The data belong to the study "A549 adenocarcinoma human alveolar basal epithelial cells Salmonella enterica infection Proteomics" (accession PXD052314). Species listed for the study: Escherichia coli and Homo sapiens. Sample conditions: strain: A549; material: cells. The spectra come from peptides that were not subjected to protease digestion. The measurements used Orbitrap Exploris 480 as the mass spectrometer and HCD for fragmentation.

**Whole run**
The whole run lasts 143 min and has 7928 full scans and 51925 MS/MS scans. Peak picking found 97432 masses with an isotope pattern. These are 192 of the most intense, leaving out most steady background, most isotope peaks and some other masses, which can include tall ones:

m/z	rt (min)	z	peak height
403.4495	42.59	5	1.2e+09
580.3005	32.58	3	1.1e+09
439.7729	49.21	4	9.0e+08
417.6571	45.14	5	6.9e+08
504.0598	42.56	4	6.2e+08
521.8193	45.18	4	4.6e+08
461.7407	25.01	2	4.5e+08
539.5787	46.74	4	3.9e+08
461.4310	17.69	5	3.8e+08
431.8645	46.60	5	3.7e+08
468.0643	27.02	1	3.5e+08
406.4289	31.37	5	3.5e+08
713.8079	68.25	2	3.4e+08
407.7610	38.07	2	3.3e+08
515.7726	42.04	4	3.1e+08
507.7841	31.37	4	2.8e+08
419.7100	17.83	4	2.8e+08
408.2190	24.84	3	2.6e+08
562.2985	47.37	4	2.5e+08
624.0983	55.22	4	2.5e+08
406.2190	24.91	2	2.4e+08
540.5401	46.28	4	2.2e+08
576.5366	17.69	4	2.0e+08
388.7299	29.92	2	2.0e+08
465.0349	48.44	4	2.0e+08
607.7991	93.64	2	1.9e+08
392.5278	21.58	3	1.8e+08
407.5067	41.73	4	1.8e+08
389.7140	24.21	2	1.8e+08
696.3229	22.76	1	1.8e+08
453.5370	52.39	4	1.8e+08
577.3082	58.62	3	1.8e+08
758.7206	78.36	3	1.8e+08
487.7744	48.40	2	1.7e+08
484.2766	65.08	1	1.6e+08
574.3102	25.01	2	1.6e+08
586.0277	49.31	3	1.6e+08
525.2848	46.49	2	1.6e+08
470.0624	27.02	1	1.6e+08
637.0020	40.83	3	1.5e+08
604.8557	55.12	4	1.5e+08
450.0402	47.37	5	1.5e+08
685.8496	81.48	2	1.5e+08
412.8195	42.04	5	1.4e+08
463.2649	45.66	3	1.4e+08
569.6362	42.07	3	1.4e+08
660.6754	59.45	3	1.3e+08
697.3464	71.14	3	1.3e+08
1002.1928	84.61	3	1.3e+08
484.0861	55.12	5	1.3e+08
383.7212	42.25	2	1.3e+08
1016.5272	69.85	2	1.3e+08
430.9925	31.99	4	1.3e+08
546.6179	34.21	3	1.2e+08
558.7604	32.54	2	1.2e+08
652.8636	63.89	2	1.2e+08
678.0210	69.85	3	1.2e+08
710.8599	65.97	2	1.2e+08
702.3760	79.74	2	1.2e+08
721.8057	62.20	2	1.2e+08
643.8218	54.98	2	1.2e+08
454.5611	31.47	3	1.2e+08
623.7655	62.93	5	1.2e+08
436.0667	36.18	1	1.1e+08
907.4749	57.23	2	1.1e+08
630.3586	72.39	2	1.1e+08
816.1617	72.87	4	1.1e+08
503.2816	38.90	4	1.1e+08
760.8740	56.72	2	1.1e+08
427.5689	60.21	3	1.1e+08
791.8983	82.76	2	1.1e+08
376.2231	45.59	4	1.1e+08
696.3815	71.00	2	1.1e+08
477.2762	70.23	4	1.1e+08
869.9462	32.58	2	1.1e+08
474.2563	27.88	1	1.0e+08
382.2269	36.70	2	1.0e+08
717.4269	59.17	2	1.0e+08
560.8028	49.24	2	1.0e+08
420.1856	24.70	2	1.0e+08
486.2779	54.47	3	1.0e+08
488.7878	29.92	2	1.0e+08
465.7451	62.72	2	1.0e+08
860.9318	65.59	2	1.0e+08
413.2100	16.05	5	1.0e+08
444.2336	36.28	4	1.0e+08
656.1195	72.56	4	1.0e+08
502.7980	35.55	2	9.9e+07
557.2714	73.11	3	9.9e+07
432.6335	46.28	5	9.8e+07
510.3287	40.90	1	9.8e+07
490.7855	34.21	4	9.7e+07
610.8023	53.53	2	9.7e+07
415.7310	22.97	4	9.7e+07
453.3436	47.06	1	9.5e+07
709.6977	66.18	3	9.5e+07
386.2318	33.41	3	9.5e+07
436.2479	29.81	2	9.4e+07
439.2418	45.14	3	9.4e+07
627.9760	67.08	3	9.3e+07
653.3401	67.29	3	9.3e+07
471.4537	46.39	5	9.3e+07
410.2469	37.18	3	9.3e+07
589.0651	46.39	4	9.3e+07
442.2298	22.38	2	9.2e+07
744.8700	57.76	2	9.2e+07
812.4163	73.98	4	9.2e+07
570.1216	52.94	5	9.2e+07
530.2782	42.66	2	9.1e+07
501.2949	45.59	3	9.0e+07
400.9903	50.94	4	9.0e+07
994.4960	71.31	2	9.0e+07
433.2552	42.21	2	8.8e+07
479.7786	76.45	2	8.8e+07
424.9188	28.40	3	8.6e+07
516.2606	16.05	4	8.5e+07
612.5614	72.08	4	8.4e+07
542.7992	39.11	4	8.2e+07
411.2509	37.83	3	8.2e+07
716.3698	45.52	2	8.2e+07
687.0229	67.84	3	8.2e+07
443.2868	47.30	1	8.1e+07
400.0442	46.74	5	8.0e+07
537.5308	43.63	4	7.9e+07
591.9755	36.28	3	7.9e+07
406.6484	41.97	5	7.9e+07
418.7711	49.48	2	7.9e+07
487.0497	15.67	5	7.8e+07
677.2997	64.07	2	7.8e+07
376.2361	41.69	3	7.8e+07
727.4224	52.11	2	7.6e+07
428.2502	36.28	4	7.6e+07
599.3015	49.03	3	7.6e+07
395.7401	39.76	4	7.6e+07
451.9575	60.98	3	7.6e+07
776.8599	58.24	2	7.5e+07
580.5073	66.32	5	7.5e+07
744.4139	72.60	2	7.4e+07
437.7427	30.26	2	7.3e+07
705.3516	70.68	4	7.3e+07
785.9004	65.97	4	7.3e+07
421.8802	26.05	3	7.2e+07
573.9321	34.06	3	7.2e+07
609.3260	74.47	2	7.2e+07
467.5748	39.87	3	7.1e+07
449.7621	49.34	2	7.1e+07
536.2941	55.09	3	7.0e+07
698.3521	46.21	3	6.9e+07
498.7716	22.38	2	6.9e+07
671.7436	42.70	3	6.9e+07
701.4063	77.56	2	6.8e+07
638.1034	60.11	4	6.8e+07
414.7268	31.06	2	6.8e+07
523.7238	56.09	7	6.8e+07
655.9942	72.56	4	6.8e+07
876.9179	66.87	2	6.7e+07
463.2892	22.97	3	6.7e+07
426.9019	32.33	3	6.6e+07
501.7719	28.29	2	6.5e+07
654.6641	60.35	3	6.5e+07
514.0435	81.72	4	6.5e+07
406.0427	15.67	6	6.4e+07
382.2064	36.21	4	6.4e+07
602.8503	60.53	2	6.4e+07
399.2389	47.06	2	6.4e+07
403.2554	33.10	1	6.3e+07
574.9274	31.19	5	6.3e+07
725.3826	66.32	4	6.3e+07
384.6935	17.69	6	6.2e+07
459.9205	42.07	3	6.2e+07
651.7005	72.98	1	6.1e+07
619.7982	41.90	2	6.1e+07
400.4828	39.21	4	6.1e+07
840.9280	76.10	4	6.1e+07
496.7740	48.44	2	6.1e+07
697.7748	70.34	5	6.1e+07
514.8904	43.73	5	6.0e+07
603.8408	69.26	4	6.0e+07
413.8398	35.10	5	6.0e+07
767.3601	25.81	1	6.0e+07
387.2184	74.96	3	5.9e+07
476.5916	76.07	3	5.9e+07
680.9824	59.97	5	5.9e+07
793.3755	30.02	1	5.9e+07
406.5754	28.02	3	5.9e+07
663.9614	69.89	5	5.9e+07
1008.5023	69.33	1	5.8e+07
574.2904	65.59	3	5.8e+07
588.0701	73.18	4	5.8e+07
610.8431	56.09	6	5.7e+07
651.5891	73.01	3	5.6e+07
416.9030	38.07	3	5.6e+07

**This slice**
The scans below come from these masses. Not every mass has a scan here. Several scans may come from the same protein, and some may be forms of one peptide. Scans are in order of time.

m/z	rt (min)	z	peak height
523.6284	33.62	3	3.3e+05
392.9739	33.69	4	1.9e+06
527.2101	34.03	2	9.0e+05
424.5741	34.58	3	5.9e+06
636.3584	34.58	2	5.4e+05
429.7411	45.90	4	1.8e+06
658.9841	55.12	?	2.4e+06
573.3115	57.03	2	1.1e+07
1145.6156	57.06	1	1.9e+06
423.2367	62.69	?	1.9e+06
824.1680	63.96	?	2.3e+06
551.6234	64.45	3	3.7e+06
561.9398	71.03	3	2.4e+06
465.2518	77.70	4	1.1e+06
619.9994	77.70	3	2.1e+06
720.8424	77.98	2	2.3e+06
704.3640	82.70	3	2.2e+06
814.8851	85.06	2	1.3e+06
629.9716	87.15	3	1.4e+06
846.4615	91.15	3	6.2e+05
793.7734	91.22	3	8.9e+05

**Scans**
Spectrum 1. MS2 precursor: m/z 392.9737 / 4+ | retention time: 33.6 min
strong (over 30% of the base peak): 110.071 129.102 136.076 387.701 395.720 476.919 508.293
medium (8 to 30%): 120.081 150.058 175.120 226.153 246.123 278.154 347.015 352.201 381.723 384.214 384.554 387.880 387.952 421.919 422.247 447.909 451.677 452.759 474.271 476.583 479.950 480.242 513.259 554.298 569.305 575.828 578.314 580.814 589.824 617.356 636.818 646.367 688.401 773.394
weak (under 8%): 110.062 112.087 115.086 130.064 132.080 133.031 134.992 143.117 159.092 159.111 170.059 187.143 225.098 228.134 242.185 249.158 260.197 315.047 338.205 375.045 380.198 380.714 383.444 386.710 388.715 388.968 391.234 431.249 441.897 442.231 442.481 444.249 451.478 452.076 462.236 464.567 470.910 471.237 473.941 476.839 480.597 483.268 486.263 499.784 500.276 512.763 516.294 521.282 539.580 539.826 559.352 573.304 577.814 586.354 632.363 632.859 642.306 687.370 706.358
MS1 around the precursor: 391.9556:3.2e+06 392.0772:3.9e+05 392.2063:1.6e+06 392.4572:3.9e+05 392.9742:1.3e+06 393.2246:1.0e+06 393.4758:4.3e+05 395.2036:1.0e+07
Proposed sequence: NRRYLSPKYIKM [0.99]
From: Eukaryotic initiation factor 4A-I (EIF4A1, P60842)
Annotation: {"imm. R-NH3": 112.087, "imm. Y": 136.076, "y1": 150.058, "y5³⁺": 228.134, "y2": 278.154, "b5²⁺": 352.201, "b6-H2O²⁺": 386.710, "p-NH3⁴⁺": 388.715, "p-NH3⁴⁺ iso1": 388.968, "y3": 391.234, "b6²⁺": 395.720, "b10³⁺": 431.249, "b7²⁺": 444.249, "b11³⁺": 473.941, "b8-NH3²⁺": 499.784, "b8²⁺": 508.293, "y4": 554.298, "b9-H2O²⁺": 580.814, "b9²⁺": 589.824, "b10²⁺": 646.367, "b6-NH3": 773.394}

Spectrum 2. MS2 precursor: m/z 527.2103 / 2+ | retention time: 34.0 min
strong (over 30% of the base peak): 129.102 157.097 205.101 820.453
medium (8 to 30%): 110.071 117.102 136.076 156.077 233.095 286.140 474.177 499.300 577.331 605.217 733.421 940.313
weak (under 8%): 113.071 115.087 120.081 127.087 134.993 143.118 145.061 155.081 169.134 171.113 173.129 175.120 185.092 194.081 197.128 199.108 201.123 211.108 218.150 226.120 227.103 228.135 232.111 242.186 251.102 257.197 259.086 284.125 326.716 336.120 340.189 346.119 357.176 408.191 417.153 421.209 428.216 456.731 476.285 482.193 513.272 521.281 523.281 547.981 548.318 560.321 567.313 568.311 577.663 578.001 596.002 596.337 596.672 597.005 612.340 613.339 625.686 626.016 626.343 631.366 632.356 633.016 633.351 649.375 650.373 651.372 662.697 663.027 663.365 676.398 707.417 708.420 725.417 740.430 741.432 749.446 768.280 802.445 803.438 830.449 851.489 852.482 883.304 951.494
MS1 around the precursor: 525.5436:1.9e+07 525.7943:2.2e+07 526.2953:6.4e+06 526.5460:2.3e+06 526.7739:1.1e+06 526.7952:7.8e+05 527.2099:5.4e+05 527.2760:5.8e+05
Proposed sequence: LGDYMGASCH [0.99]
From: Eukaryotic initiation factor 4A-I (EIF4A1, P60842)
Annotation: {"imm. H": 110.071, "imm. Y": 136.076, "a2": 143.118, "y1": 156.077, "b2": 171.113, "y2": 259.086, "b3": 286.140, "y3": 346.119, "y4": 417.153, "y5": 474.177, "y6": 605.217, "y7": 768.280, "y8": 883.304}

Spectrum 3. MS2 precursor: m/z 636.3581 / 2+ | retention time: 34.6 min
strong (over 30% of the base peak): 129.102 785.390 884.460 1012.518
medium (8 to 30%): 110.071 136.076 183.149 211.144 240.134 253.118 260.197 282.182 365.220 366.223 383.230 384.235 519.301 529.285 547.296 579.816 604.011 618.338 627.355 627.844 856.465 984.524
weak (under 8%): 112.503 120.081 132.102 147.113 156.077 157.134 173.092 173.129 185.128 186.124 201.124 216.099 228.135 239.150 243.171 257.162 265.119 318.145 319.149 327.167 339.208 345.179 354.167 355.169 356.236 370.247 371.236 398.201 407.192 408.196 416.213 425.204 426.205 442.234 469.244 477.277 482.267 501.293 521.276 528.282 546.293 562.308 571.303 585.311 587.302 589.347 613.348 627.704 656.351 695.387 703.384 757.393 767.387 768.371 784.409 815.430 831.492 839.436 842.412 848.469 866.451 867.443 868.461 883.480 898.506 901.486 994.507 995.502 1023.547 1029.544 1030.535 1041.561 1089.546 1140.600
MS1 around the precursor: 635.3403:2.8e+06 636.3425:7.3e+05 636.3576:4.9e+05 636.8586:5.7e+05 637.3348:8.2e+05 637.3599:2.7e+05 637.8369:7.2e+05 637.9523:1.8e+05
Proposed sequence: GGTNVRAEVQKL [0.99]
From: Eukaryotic initiation factor 4A-I (EIF4A1, P60842)
Annotation: {"y1": 132.102, "b3": 216.099, "y2-NH3": 243.171, "y2": 260.197, "y3-H2O": 370.247, "b6": 585.311, "p-H2O²⁺": 627.355, "p-NH3²⁺": 627.844, "b7": 656.351, "a8": 757.393, "b8-H2O": 767.387, "b8-NH3": 768.371, "b8": 785.390, "a9": 856.465, "b9-H2O": 866.451, "b9": 884.460, "a10": 984.524, "b10-H2O": 994.507, "b10": 1012.518}

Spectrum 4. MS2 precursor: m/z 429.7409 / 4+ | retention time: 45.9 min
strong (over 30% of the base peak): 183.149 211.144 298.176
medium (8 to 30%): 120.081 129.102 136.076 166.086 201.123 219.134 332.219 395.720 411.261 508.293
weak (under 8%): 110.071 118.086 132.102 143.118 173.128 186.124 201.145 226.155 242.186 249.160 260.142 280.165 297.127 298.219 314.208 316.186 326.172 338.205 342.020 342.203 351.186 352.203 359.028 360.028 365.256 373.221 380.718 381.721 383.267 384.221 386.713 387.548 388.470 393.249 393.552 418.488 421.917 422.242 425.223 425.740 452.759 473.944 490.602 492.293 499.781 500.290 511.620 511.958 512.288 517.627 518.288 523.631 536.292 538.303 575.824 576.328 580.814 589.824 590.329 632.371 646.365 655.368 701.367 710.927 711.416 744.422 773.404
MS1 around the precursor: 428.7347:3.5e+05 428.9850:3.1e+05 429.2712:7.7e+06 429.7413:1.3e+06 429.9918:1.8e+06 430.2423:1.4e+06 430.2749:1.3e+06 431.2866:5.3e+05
Relative to scan 1, the neutral mass is about 147.07 Da heavier. Shared peaks include that scan's b5²⁺, b6²⁺, b8²⁺, b9²⁺, b10²⁺ and b11³⁺. Moved by the same mass: that scan's y1 to 297.127 (y2 here), y2 to 425.223 (y3 here), y3 to 538.303 (y4 here), y4 to 701.367 (y5 here).
Proposed sequence: NRRYLSPKYIKMF [0.99]
From: Eukaryotic initiation factor 4A-I (EIF4A1, P60842)
Annotation: {"imm. F": 120.081, "imm. Y": 136.076, "y1": 166.086, "y2": 297.127, "y5²⁺": 351.186, "b5²⁺": 352.203, "b6-H2O²⁺": 386.713, "b9³⁺": 393.552, "b6²⁺": 395.720, "y3": 425.223, "b11³⁺": 473.944, "b8-NH3²⁺": 499.781, "b8²⁺": 508.293, "b12³⁺": 517.627, "y4": 538.303, "b9-H2O²⁺": 580.814, "b9²⁺": 589.824, "b9²⁺ iso1": 590.329, "b10²⁺": 646.365, "y5": 701.367, "b6-NH3": 773.404}

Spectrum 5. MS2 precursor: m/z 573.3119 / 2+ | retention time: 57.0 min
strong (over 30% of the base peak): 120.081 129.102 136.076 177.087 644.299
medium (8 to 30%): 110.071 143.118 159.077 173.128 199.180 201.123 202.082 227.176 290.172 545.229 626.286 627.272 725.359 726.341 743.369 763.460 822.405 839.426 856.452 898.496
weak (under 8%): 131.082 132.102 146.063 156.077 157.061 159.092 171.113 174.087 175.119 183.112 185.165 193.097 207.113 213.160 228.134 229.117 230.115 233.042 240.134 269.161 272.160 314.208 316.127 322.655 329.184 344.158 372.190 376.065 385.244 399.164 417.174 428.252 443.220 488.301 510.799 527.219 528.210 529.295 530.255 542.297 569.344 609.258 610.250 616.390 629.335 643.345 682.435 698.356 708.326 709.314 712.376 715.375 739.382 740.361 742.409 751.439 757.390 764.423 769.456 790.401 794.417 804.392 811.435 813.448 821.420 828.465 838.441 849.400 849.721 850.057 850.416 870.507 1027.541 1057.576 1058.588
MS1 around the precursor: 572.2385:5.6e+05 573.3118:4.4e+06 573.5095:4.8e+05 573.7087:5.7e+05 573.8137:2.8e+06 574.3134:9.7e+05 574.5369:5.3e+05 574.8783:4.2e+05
Proposed sequence: NSNTQVVLLSA [0.99]
From: Eukaryotic initiation factor 4A-I (EIF4A1, P60842)
Annotation: {"y2-H2O": 159.077, "a2": 174.087, "y2": 177.087, "b2": 202.082, "y3-H2O": 272.160, "y3": 290.172, "LLS internal": 314.208, "b3": 316.127, "TQV internal": 329.184, "NTQ internal": 344.158, "y4-H2O": 385.244, "b4-H2O": 399.164, "b4": 417.174, "TQVV internal": 428.252, "b5-H2O": 527.219, "b5-NH3": 528.210, "b5": 545.229, "b6-H2O": 626.286, "b6-NH3": 627.272, "b6": 644.299, "a7": 715.375, "b7-H2O": 725.359, "b7-NH3": 726.341, "b7": 743.369, "b8-H2O": 838.441, "b8-NH3": 839.426, "b8": 856.452}

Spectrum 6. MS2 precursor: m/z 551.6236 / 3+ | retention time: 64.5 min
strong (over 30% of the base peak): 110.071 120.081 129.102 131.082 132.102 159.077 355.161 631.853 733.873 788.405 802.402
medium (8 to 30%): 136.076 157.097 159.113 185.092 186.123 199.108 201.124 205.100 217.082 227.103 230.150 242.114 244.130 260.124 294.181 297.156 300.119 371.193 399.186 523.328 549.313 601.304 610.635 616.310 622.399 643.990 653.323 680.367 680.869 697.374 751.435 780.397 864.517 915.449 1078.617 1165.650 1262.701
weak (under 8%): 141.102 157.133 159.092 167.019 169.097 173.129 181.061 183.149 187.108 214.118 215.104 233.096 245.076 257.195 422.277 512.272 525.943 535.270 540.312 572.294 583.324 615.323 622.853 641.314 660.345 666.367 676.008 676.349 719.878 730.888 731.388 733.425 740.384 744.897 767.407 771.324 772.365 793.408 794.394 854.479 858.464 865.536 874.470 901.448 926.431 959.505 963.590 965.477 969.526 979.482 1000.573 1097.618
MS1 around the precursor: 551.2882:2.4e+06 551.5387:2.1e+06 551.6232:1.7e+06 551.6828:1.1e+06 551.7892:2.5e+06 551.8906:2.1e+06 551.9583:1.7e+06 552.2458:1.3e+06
Proposed sequence: SATMPSDVLEVTKKF [0.99]
From: Eukaryotic initiation factor 4A-I (EIF4A1, P60842)
Annotation: {"imm. F": 120.081, "a2": 131.082, "b2": 159.077, "b3-H2O": 242.114, "b3": 260.124, "y2": 294.181, "PSD internal": 300.119, "PSDV internal": 399.186, "y3": 422.277, "PSDVL internal": 512.272, "y4": 523.328, "y10²⁺": 583.324, "y5": 622.399, "y11-H2O²⁺": 622.853, "y11²⁺": 631.853, "PSDVLE internal": 641.314, "y12²⁺": 697.374, "y6-H2O": 733.425, "y6": 751.435, "y7": 864.517, "y8": 963.590, "y9": 1078.617, "y10": 1165.650, "y11": 1262.701}

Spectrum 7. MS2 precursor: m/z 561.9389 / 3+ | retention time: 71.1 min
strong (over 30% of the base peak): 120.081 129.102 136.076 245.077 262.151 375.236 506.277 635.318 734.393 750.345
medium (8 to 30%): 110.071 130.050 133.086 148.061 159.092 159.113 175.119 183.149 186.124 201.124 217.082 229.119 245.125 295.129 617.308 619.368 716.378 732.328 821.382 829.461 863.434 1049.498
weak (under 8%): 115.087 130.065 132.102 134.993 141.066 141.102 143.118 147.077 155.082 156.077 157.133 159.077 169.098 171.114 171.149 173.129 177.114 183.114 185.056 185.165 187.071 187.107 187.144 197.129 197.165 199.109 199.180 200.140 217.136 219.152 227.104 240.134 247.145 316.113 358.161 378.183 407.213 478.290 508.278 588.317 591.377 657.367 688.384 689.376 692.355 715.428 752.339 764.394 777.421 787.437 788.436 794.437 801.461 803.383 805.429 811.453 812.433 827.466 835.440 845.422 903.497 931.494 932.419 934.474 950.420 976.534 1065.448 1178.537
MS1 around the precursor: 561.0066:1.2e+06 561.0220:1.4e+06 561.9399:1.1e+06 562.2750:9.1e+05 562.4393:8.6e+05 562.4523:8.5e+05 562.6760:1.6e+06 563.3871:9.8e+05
Proposed sequence: KMFVLDEADEMLSR [0.99]
From: Eukaryotic initiation factor 4A-I (EIF4A1, P60842) (or a close relative)
Annotation: {"imm. F": 120.081, "AD-CO internal": 159.077, "LS-CO internal": 173.129, "y1": 175.119, "LS-H2O internal": 183.114, "AD internal": 187.071, "LS internal": 201.124, "DE-CO internal": 217.082, "LD internal": 229.119, "DE internal": 245.077, "y2-NH3": 245.125, "FV internal": 247.145, "y2": 262.151, "DEA internal": 316.113, "LDE internal": 358.161, "y3": 375.236, "MFV internal": 378.183, "b3": 407.213, "b4": 506.277, "y5-H2O": 617.308, "b5": 619.368, "y5": 635.318, "b6-H2O": 716.378, "y6-H2O": 732.328, "b6": 734.393, "y6": 750.345, "y7-H2O": 803.383, "y7": 821.382, "a7": 835.440, "b7-H2O": 845.422, "b7": 863.434, "y8-H2O": 932.419, "b8": 934.474, "y8": 950.420, "b9": 1049.498, "y9": 1065.448, "b10": 1178.537}

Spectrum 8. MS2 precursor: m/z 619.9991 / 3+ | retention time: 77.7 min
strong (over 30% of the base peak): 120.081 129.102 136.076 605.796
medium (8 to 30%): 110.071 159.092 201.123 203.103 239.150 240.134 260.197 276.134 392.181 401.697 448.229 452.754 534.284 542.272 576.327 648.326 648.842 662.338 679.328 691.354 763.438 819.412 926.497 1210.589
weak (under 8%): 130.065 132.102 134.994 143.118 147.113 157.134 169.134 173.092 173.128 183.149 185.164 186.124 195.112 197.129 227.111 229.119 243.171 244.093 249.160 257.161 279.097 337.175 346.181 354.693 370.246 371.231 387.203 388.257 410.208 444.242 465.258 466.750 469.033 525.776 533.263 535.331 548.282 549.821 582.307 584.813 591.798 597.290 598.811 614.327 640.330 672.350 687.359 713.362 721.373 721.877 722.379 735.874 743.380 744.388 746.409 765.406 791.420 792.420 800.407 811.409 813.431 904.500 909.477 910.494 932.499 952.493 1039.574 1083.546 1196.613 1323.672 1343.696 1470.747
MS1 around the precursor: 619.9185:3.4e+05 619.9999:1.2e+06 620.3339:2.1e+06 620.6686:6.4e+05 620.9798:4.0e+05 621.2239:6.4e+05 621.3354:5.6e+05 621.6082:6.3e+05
Proposed sequence: SRGFKDQIYDIFQKL [0.99]
From: Eukaryotic initiation factor 4A-I (EIF4A1, P60842)
Annotation: {"imm. F": 120.081, "y1": 132.102, "imm. Y": 136.076, "DI-CO internal": 201.123, "b2-NH3": 227.111, "DI internal": 229.119, "y2-NH3": 243.171, "DQ internal": 244.093, "QK internal": 257.161, "y2": 260.197, "FQ internal": 276.134, "YD internal": 279.097, "b6-H2O²⁺": 337.175, "b6²⁺": 346.181, "y3-H2O": 370.246, "y3-NH3": 371.231, "y3": 388.257, "IYD internal": 392.181, "b7-NH3²⁺": 401.697, "b7²⁺": 410.208, "b4": 448.229, "b8²⁺": 466.750, "y4": 535.331, "b9²⁺": 548.282, "b5": 576.327, "b10-NH3²⁺": 597.290, "b10²⁺": 605.796, "p-NH3³⁺": 614.327, "b11²⁺": 662.338, "b6": 691.354, "b12²⁺": 735.874, "y6-NH3": 746.409, "y6": 763.438, "a7": 791.420, "b7": 819.412, "a8": 904.500, "y7-NH3": 909.477, "y7": 926.497, "b8": 932.499, "y8": 1039.574, "b10": 1210.589, "b11": 1323.672, "b12": 1470.747}

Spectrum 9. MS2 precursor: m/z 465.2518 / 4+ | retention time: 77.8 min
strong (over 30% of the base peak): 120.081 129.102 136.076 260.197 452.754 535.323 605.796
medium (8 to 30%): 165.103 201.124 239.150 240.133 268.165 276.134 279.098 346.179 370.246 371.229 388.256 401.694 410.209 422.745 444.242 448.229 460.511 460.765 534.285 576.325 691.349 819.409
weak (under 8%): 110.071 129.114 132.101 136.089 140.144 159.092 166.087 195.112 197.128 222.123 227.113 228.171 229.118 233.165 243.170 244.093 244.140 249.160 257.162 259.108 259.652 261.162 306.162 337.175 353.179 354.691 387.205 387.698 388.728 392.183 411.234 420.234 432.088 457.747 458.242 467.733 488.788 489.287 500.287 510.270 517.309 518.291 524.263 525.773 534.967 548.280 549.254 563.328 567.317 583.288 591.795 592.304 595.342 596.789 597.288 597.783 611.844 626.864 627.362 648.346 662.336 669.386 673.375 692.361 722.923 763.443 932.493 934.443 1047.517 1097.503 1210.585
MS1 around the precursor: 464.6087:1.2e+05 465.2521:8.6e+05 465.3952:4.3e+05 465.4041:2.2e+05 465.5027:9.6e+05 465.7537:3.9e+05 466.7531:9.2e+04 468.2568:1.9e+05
The same neutral mass as scan 8, at another charge and at about the same time. Shared peaks include scan 8's b9²⁺, b10, b10²⁺, b11²⁺, y1, y2, y3 and y4.
Proposed sequence: SRGFKDQIYDIFQKL [0.99]
From: Eukaryotic initiation factor 4A-I (EIF4A1, P60842)
Annotation: {"imm. F": 120.081, "imm. R": 129.114, "y1": 132.101, "imm. Y": 136.076, "DI-CO internal": 201.124, "b2-NH3": 227.113, "DI internal": 229.118, "IF-CO internal": 233.165, "y2-NH3": 243.170, "DQ internal": 244.093, "b2": 244.140, "QK internal": 257.162, "y4-NH3²⁺": 259.652, "y2": 260.197, "IF internal": 261.162, "y4²⁺": 268.165, "FQ internal": 276.134, "YD internal": 279.098, "b6-H2O²⁺": 337.175, "b6²⁺": 346.179, "y3-H2O": 370.246, "y3-NH3": 371.229, "y3": 388.256, "IYD internal": 392.183, "b7-NH3²⁺": 401.694, "b7²⁺": 410.209, "a4": 420.234, "b4": 448.229, "b8-H2O²⁺": 457.747, "b8-NH3²⁺": 458.242, "y4-H2O": 517.309, "y4": 535.323, "b9²⁺": 548.280, "b5": 576.325, "b10-H2O²⁺": 596.789, "b10-NH3²⁺": 597.288, "b10²⁺": 605.796, "b11²⁺": 662.336, "b6": 691.349, "b7": 819.409, "b8": 932.493, "b10": 1210.585}

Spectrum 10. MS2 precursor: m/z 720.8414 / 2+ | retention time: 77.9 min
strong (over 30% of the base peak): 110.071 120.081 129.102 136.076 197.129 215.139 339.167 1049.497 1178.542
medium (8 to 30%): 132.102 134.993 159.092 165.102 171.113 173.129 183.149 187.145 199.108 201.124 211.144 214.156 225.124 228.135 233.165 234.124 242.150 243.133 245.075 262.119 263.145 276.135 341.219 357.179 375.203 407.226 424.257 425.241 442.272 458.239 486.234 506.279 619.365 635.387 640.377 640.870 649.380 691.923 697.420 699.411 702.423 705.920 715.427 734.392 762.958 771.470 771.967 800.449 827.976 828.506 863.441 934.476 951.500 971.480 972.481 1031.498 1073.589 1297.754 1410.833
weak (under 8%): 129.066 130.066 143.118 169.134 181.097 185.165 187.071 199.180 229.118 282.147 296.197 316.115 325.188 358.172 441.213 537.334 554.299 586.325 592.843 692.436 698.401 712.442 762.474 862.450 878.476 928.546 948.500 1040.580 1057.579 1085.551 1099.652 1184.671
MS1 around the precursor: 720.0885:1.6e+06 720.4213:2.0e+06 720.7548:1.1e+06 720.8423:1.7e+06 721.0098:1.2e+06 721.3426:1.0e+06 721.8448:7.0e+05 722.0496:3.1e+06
Against scan 7, this peptide measures about 243.13 Da lighter. The peaks in common include that scan's b4, b5, b6, b7, b8, b9 and b10.
Proposed sequence: KMFVLDEADEML [0.99]
From: Eukaryotic initiation factor 4A-I (EIF4A1, P60842) (or a close relative)
Annotation: {"imm. F": 120.081, "y1": 132.102, "y2": 263.145, "DEA internal": 316.115, "b4": 506.279, "b5": 619.365, "b6": 734.392, "b7": 863.441, "b8": 934.476, "b9-H2O": 1031.498, "b9": 1049.497, "b10": 1178.542}

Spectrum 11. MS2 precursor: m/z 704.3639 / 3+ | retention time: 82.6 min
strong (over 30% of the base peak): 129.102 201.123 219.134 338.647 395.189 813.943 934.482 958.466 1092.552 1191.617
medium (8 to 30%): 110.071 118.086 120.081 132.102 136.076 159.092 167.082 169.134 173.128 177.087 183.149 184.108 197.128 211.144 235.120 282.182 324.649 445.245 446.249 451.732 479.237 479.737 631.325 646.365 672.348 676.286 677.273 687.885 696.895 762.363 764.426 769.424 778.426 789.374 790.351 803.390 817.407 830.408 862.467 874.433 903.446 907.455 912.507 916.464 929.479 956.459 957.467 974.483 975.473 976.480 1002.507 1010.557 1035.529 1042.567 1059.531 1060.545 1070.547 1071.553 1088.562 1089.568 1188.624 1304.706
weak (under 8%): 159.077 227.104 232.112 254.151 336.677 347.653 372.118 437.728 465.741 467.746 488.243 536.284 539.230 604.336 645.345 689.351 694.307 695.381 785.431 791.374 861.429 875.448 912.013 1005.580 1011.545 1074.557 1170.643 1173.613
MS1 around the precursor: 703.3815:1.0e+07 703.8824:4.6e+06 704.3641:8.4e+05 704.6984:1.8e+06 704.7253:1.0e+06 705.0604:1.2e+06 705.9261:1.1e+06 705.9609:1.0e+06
Proposed sequence: QMEAPHIIVGTPGRVFDML [0.90]
From: Eukaryotic initiation factor 4A-I (EIF4A1, P60842)
Annotation: {"imm. H": 110.071, "imm. F": 120.081, "y1": 132.102, "a2": 232.112, "b6-H2O²⁺": 338.647, "b6²⁺": 347.653, "b7-H2O²⁺": 395.189, "b8-H2O²⁺": 451.732, "y8²⁺": 467.746, "b5-H2O": 539.230, "PGRVFD internal": 672.348, "b6-H2O": 676.286, "b6-NH3": 677.273, "b7-H2O": 789.374, "b7-NH3": 790.351, "b8-NH3": 903.446, "y8-H2O": 916.464, "y8": 934.482, "b9-NH3": 1002.507, "y9": 1035.529, "b10-NH3": 1059.531, "y10": 1092.552, "y11-H2O": 1173.613, "y11": 1191.617, "y12": 1304.706}

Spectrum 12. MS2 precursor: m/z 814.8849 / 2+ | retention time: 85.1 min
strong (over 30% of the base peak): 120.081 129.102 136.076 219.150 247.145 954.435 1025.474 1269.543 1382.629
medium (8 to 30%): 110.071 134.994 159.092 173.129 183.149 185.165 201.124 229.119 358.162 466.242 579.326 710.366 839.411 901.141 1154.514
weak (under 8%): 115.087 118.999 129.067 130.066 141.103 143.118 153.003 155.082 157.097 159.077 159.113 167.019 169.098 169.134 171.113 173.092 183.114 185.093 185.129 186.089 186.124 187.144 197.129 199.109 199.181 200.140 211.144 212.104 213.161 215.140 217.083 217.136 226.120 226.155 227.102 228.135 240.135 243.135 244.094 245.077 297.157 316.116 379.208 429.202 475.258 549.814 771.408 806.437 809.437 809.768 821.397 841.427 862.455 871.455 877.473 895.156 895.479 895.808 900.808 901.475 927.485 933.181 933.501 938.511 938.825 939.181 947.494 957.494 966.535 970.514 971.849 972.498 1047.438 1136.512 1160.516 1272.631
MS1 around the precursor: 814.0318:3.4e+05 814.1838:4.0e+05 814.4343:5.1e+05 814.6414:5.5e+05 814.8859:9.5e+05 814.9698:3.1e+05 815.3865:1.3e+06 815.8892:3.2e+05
Proposed sequence: FVLDEADEMLSRGF [0.99]
From: Eukaryotic initiation factor 4A-I (EIF4A1, P60842) (or a close relative)
Annotation: {"imm. F": 120.081, "LS-CO internal": 173.129, "LS-H2O internal": 183.114, "VL-CO internal": 185.165, "LS internal": 201.124, "VL internal": 213.161, "DE-CO internal": 217.083, "a2": 219.150, "LD internal": 229.119, "DE internal": 245.077, "b2": 247.145, "DEA internal": 316.116, "LDE internal": 358.162, "y3": 379.208, "LDEA internal": 429.202, "y4": 466.242, "b4": 475.258, "y5": 579.326, "y6": 710.366, "y7-H2O": 821.397, "y7": 839.411, "y8": 954.435, "y9": 1025.474, "y10-H2O": 1136.512, "y10": 1154.514, "y11": 1269.543, "y12": 1382.629}

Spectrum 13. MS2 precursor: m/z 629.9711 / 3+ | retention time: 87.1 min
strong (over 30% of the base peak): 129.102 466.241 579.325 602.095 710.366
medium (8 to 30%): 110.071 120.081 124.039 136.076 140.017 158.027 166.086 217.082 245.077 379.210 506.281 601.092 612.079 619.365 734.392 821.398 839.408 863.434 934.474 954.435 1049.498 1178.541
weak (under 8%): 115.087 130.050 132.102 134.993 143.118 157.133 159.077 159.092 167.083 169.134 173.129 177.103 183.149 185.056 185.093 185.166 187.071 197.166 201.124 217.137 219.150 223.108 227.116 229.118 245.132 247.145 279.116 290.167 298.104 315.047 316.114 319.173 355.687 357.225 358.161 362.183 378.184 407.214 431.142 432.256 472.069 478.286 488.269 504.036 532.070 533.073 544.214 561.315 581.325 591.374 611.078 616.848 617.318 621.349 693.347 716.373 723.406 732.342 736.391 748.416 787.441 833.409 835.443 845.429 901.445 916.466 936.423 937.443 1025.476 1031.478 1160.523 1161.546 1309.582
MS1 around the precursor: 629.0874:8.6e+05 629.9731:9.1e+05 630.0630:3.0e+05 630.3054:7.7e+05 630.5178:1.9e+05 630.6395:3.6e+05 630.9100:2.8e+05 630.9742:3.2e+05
Against scan 7, the neutral mass is about 204.10 Da heavier. Shared peaks include scan 7's b3, b4, b5, b6, b7, b8, b9 and b10. Moved by the same mass: that scan's y1 to 379.210 (y3 here), y2 to 466.241 (y4 here), y3 to 579.325 (y5 here), y5 to 839.408 (y7 here), y6 to 954.435 (y8 here).
Proposed sequence: KMFVLDEADEMLSRGF [0.99]
From: Eukaryotic initiation factor 4A-I (EIF4A1, P60842) (or a close relative)
Annotation: {"imm. F": 120.081, "AD-CO internal": 159.077, "y1": 166.086, "LS-CO internal": 173.129, "AD internal": 187.071, "LS internal": 201.124, "DE-CO internal": 217.082, "FV-CO internal": 219.150, "y2": 223.108, "LD internal": 229.118, "DE internal": 245.077, "b4-NH3²⁺": 245.132, "FV internal": 247.145, "MF internal": 279.116, "y5²⁺": 290.167, "DEA-H2O internal": 298.104, "DEA internal": 316.114, "y6²⁺": 355.687, "LSR internal": 357.225, "LDE internal": 358.161, "y3-NH3": 362.183, "MFV internal": 378.184, "y3": 379.210, "b3": 407.214, "DEAD internal": 431.142, "y4": 466.241, "a4": 478.286, "b4-H2O": 488.269, "b4": 506.281, "y5-H2O": 561.315, "y5": 579.325, "a5": 591.374, "b5": 619.365, "y6": 710.366, "y13-H2O²⁺": 732.342, "b6": 734.392, "y7-H2O": 821.398, "b14²⁺": 833.409, "a7": 835.443, "y7": 839.408, "b7-H2O": 845.429, "b7": 863.434, "b8-H2O": 916.466, "b8": 934.474, "y8-H2O": 936.423, "y8": 954.435, "y9": 1025.476, "b9": 1049.498, "b10-H2O": 1160.523, "b10": 1178.541, "b11": 1309.582}

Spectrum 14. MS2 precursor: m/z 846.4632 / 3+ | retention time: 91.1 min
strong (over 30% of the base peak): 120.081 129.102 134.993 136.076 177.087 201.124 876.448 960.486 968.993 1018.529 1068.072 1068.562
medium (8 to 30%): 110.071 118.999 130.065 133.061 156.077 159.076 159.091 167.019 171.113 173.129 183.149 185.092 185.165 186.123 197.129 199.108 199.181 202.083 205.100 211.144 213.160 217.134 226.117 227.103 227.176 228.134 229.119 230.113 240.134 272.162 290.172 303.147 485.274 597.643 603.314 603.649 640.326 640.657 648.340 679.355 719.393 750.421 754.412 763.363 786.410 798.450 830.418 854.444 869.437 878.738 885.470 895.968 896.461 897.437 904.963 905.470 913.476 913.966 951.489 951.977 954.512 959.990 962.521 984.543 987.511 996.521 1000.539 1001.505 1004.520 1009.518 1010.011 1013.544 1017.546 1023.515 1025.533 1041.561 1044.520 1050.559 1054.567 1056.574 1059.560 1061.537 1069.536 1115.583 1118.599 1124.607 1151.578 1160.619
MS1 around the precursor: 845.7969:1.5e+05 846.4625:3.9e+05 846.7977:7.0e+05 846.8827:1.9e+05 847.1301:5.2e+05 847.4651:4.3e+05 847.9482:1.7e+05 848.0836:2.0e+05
Proposed sequence: KDQIYDIFQKLNSNTQVVLLSA [0.90]
From: Eukaryotic initiation factor 4A-I (EIF4A1, P60842)
Annotation: {"imm. F": 120.081, "imm. Y": 136.076, "y2-H2O": 159.076, "LS-CO internal": 173.129, "y2": 177.087, "VL-CO internal": 185.165, "LL-CO internal": 199.181, "LS internal": 201.124, "NS internal": 202.083, "VL internal": 213.160, "b2-H2O": 226.117, "b2-NH3": 227.103, "LL internal": 227.176, "LN internal": 228.134, "DI internal": 229.119, "TQ internal": 230.113, "y3-H2O": 272.162, "y3": 290.172, "b4": 485.274, "b5": 648.340, "b6": 763.363, "b14²⁺": 854.444, "b7": 876.448, "b15-H2O²⁺": 895.968, "b15-NH3²⁺": 896.461, "b15²⁺": 904.963, "b15²⁺ iso1": 905.470, "b16-H2O²⁺": 959.990, "b16-NH3²⁺": 960.486, "b16²⁺": 968.993, "b17-H2O²⁺": 1009.518, "b17-NH3²⁺": 1010.011, "b17²⁺": 1018.529, "b8": 1023.515, "b18-NH3²⁺": 1059.560, "b18²⁺": 1068.072, "b19²⁺": 1124.607, "b9": 1151.578}

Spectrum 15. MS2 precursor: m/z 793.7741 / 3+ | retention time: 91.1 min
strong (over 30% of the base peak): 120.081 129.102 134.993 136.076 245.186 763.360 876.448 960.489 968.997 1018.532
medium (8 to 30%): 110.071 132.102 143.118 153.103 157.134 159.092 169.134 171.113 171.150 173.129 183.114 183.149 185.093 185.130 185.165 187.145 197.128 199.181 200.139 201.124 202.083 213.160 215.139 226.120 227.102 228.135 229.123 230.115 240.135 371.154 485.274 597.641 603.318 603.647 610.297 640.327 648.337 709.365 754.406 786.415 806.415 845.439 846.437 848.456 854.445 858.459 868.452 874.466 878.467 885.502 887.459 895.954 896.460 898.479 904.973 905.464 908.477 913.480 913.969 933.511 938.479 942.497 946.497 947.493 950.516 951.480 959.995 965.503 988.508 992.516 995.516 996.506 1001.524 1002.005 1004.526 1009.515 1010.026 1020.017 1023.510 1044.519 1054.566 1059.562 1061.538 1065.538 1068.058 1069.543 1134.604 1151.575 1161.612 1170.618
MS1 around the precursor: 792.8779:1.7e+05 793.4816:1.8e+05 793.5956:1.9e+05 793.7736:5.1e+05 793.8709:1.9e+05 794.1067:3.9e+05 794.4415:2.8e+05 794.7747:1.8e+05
Compared with scan 14, this peptide measures about 158.07 Da lighter. Recurring here: scan 14's b7, b8, b9, b14²⁺, b15²⁺, b16²⁺, b17²⁺ and b18²⁺. Moved by the same mass: that scan's y3 to 132.102 (y1 here).
Proposed sequence: KDQIYDIFQKLNSNTQVVLL [0.90]
From: Eukaryotic initiation factor 4A-I (EIF4A1, P60842)
Annotation: {"imm. F": 120.081, "y1": 132.102, "imm. Y": 136.076, "VL-CO internal": 185.165, "LN-CO internal": 200.139, "NS internal": 202.083, "VL internal": 213.160, "b2-H2O": 226.120, "b2-NH3": 227.102, "LN internal": 228.135, "TQ internal": 230.115, "y2": 245.186, "b4": 485.274, "b10²⁺": 640.327, "b5": 648.337, "b6": 763.360, "b14-H2O²⁺": 845.439, "a7": 848.456, "b14²⁺": 854.445, "b7": 876.448, "b15-H2O²⁺": 895.954, "b15-NH3²⁺": 896.460, "b15²⁺": 904.973, "b16-H2O²⁺": 959.995, "b16-NH3²⁺": 960.489, "b16²⁺": 968.997, "a8": 995.516, "b17-H2O²⁺": 1009.515, "b17-NH3²⁺": 1010.026, "b17²⁺": 1018.532, "b8": 1023.510, "b18-NH3²⁺": 1059.562, "b18²⁺": 1068.058, "b9": 1151.575}

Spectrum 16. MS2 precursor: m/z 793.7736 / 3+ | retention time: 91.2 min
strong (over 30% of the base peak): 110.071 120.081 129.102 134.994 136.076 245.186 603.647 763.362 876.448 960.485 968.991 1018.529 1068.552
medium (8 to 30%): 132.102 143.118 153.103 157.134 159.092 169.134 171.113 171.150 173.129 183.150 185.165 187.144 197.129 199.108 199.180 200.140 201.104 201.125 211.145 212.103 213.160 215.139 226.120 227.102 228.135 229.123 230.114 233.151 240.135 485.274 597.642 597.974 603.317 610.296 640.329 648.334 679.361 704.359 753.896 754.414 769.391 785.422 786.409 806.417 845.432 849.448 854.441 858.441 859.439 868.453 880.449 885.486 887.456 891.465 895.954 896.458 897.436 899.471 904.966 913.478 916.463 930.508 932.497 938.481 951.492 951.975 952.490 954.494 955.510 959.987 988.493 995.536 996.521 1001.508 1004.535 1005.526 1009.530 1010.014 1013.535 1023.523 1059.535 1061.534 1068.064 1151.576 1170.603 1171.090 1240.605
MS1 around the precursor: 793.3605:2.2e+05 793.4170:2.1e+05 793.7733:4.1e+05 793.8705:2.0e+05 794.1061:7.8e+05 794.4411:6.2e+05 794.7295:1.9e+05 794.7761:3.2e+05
Same precursor as scan 15 and at about the same time. The peaks in common include scan 15's b9, b14²⁺, b15²⁺, b16²⁺, b17²⁺, b18²⁺, y1 and y2.
Proposed sequence: KDQIYDIFQKLNSNTQVVLL [0.90]
From: Eukaryotic initiation factor 4A-I (EIF4A1, P60842)
Annotation: {"imm. F": 120.081, "y1": 132.102, "imm. Y": 136.076, "VL-CO internal": 185.165, "LN-CO internal": 200.140, "TQ-H2O internal": 212.103, "VL internal": 213.160, "b2-H2O": 226.120, "b2-NH3": 227.102, "LN internal": 228.135, "TQ internal": 230.114, "y2": 245.186, "b4": 485.274, "b5": 648.334, "b12²⁺": 753.896, "b6": 763.362, "b14-H2O²⁺": 845.432, "b14²⁺": 854.441, "b7-H2O": 858.441, "b7-H2O iso1": 859.439, "b7": 876.448, "b15-H2O²⁺": 895.954, "b15-NH3²⁺": 896.458, "b15²⁺": 904.966, "b16-H2O²⁺": 959.987, "b16-NH3²⁺": 960.485, "b16²⁺": 968.991, "b17-H2O²⁺": 1009.530, "b17-NH3²⁺": 1010.014, "b17²⁺": 1018.529, "b8": 1023.523, "b18²⁺": 1068.064, "b9": 1151.576}

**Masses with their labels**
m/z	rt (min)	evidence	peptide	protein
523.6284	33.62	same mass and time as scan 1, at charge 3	NRRYLSPKYIKM	EIF4A1
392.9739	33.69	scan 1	NRRYLSPKYIKM	EIF4A1
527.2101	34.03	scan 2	LGDYMGASCH	EIF4A1
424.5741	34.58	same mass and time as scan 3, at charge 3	GGTNVRAEVQKL	EIF4A1
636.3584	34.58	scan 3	GGTNVRAEVQKL	EIF4A1
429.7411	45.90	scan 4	NRRYLSPKYIKMF	EIF4A1
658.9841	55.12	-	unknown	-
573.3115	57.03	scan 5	NSNTQVVLLSA	EIF4A1
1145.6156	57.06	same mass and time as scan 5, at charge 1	NSNTQVVLLSA	EIF4A1
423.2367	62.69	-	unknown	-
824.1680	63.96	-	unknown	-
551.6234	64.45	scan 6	SATMPSDVLEVTKKF	EIF4A1
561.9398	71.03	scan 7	KMFVLDEADEMLSR	EIF4A1 (or a close relative)
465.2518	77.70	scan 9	SRGFKDQIYDIFQKL	EIF4A1
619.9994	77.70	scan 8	SRGFKDQIYDIFQKL	EIF4A1
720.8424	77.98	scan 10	KMFVLDEADEML	EIF4A1 (or a close relative)
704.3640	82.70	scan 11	QMEAPHIIVGTPGRVFDML	EIF4A1
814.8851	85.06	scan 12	FVLDEADEMLSRGF	EIF4A1 (or a close relative)
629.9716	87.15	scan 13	KMFVLDEADEMLSRGF	EIF4A1 (or a close relative)
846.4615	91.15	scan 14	KDQIYDIFQKLNSNTQVVLLSA	EIF4A1
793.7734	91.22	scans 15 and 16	KDQIYDIFQKLNSNTQVVLL	EIF4A1

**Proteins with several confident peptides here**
- Scans 1, 2, 3, 4, 5, 6, 7, 8, 9, 10, 11, 12, 13, 14, 15 and 16: 14 peptides of Eukaryotic initiation factor 4A-I (EIF4A1, P60842). These scans cover residues 123-132 and 136-227 of its 406 residues. 4 of the peptides could also come from a close relative.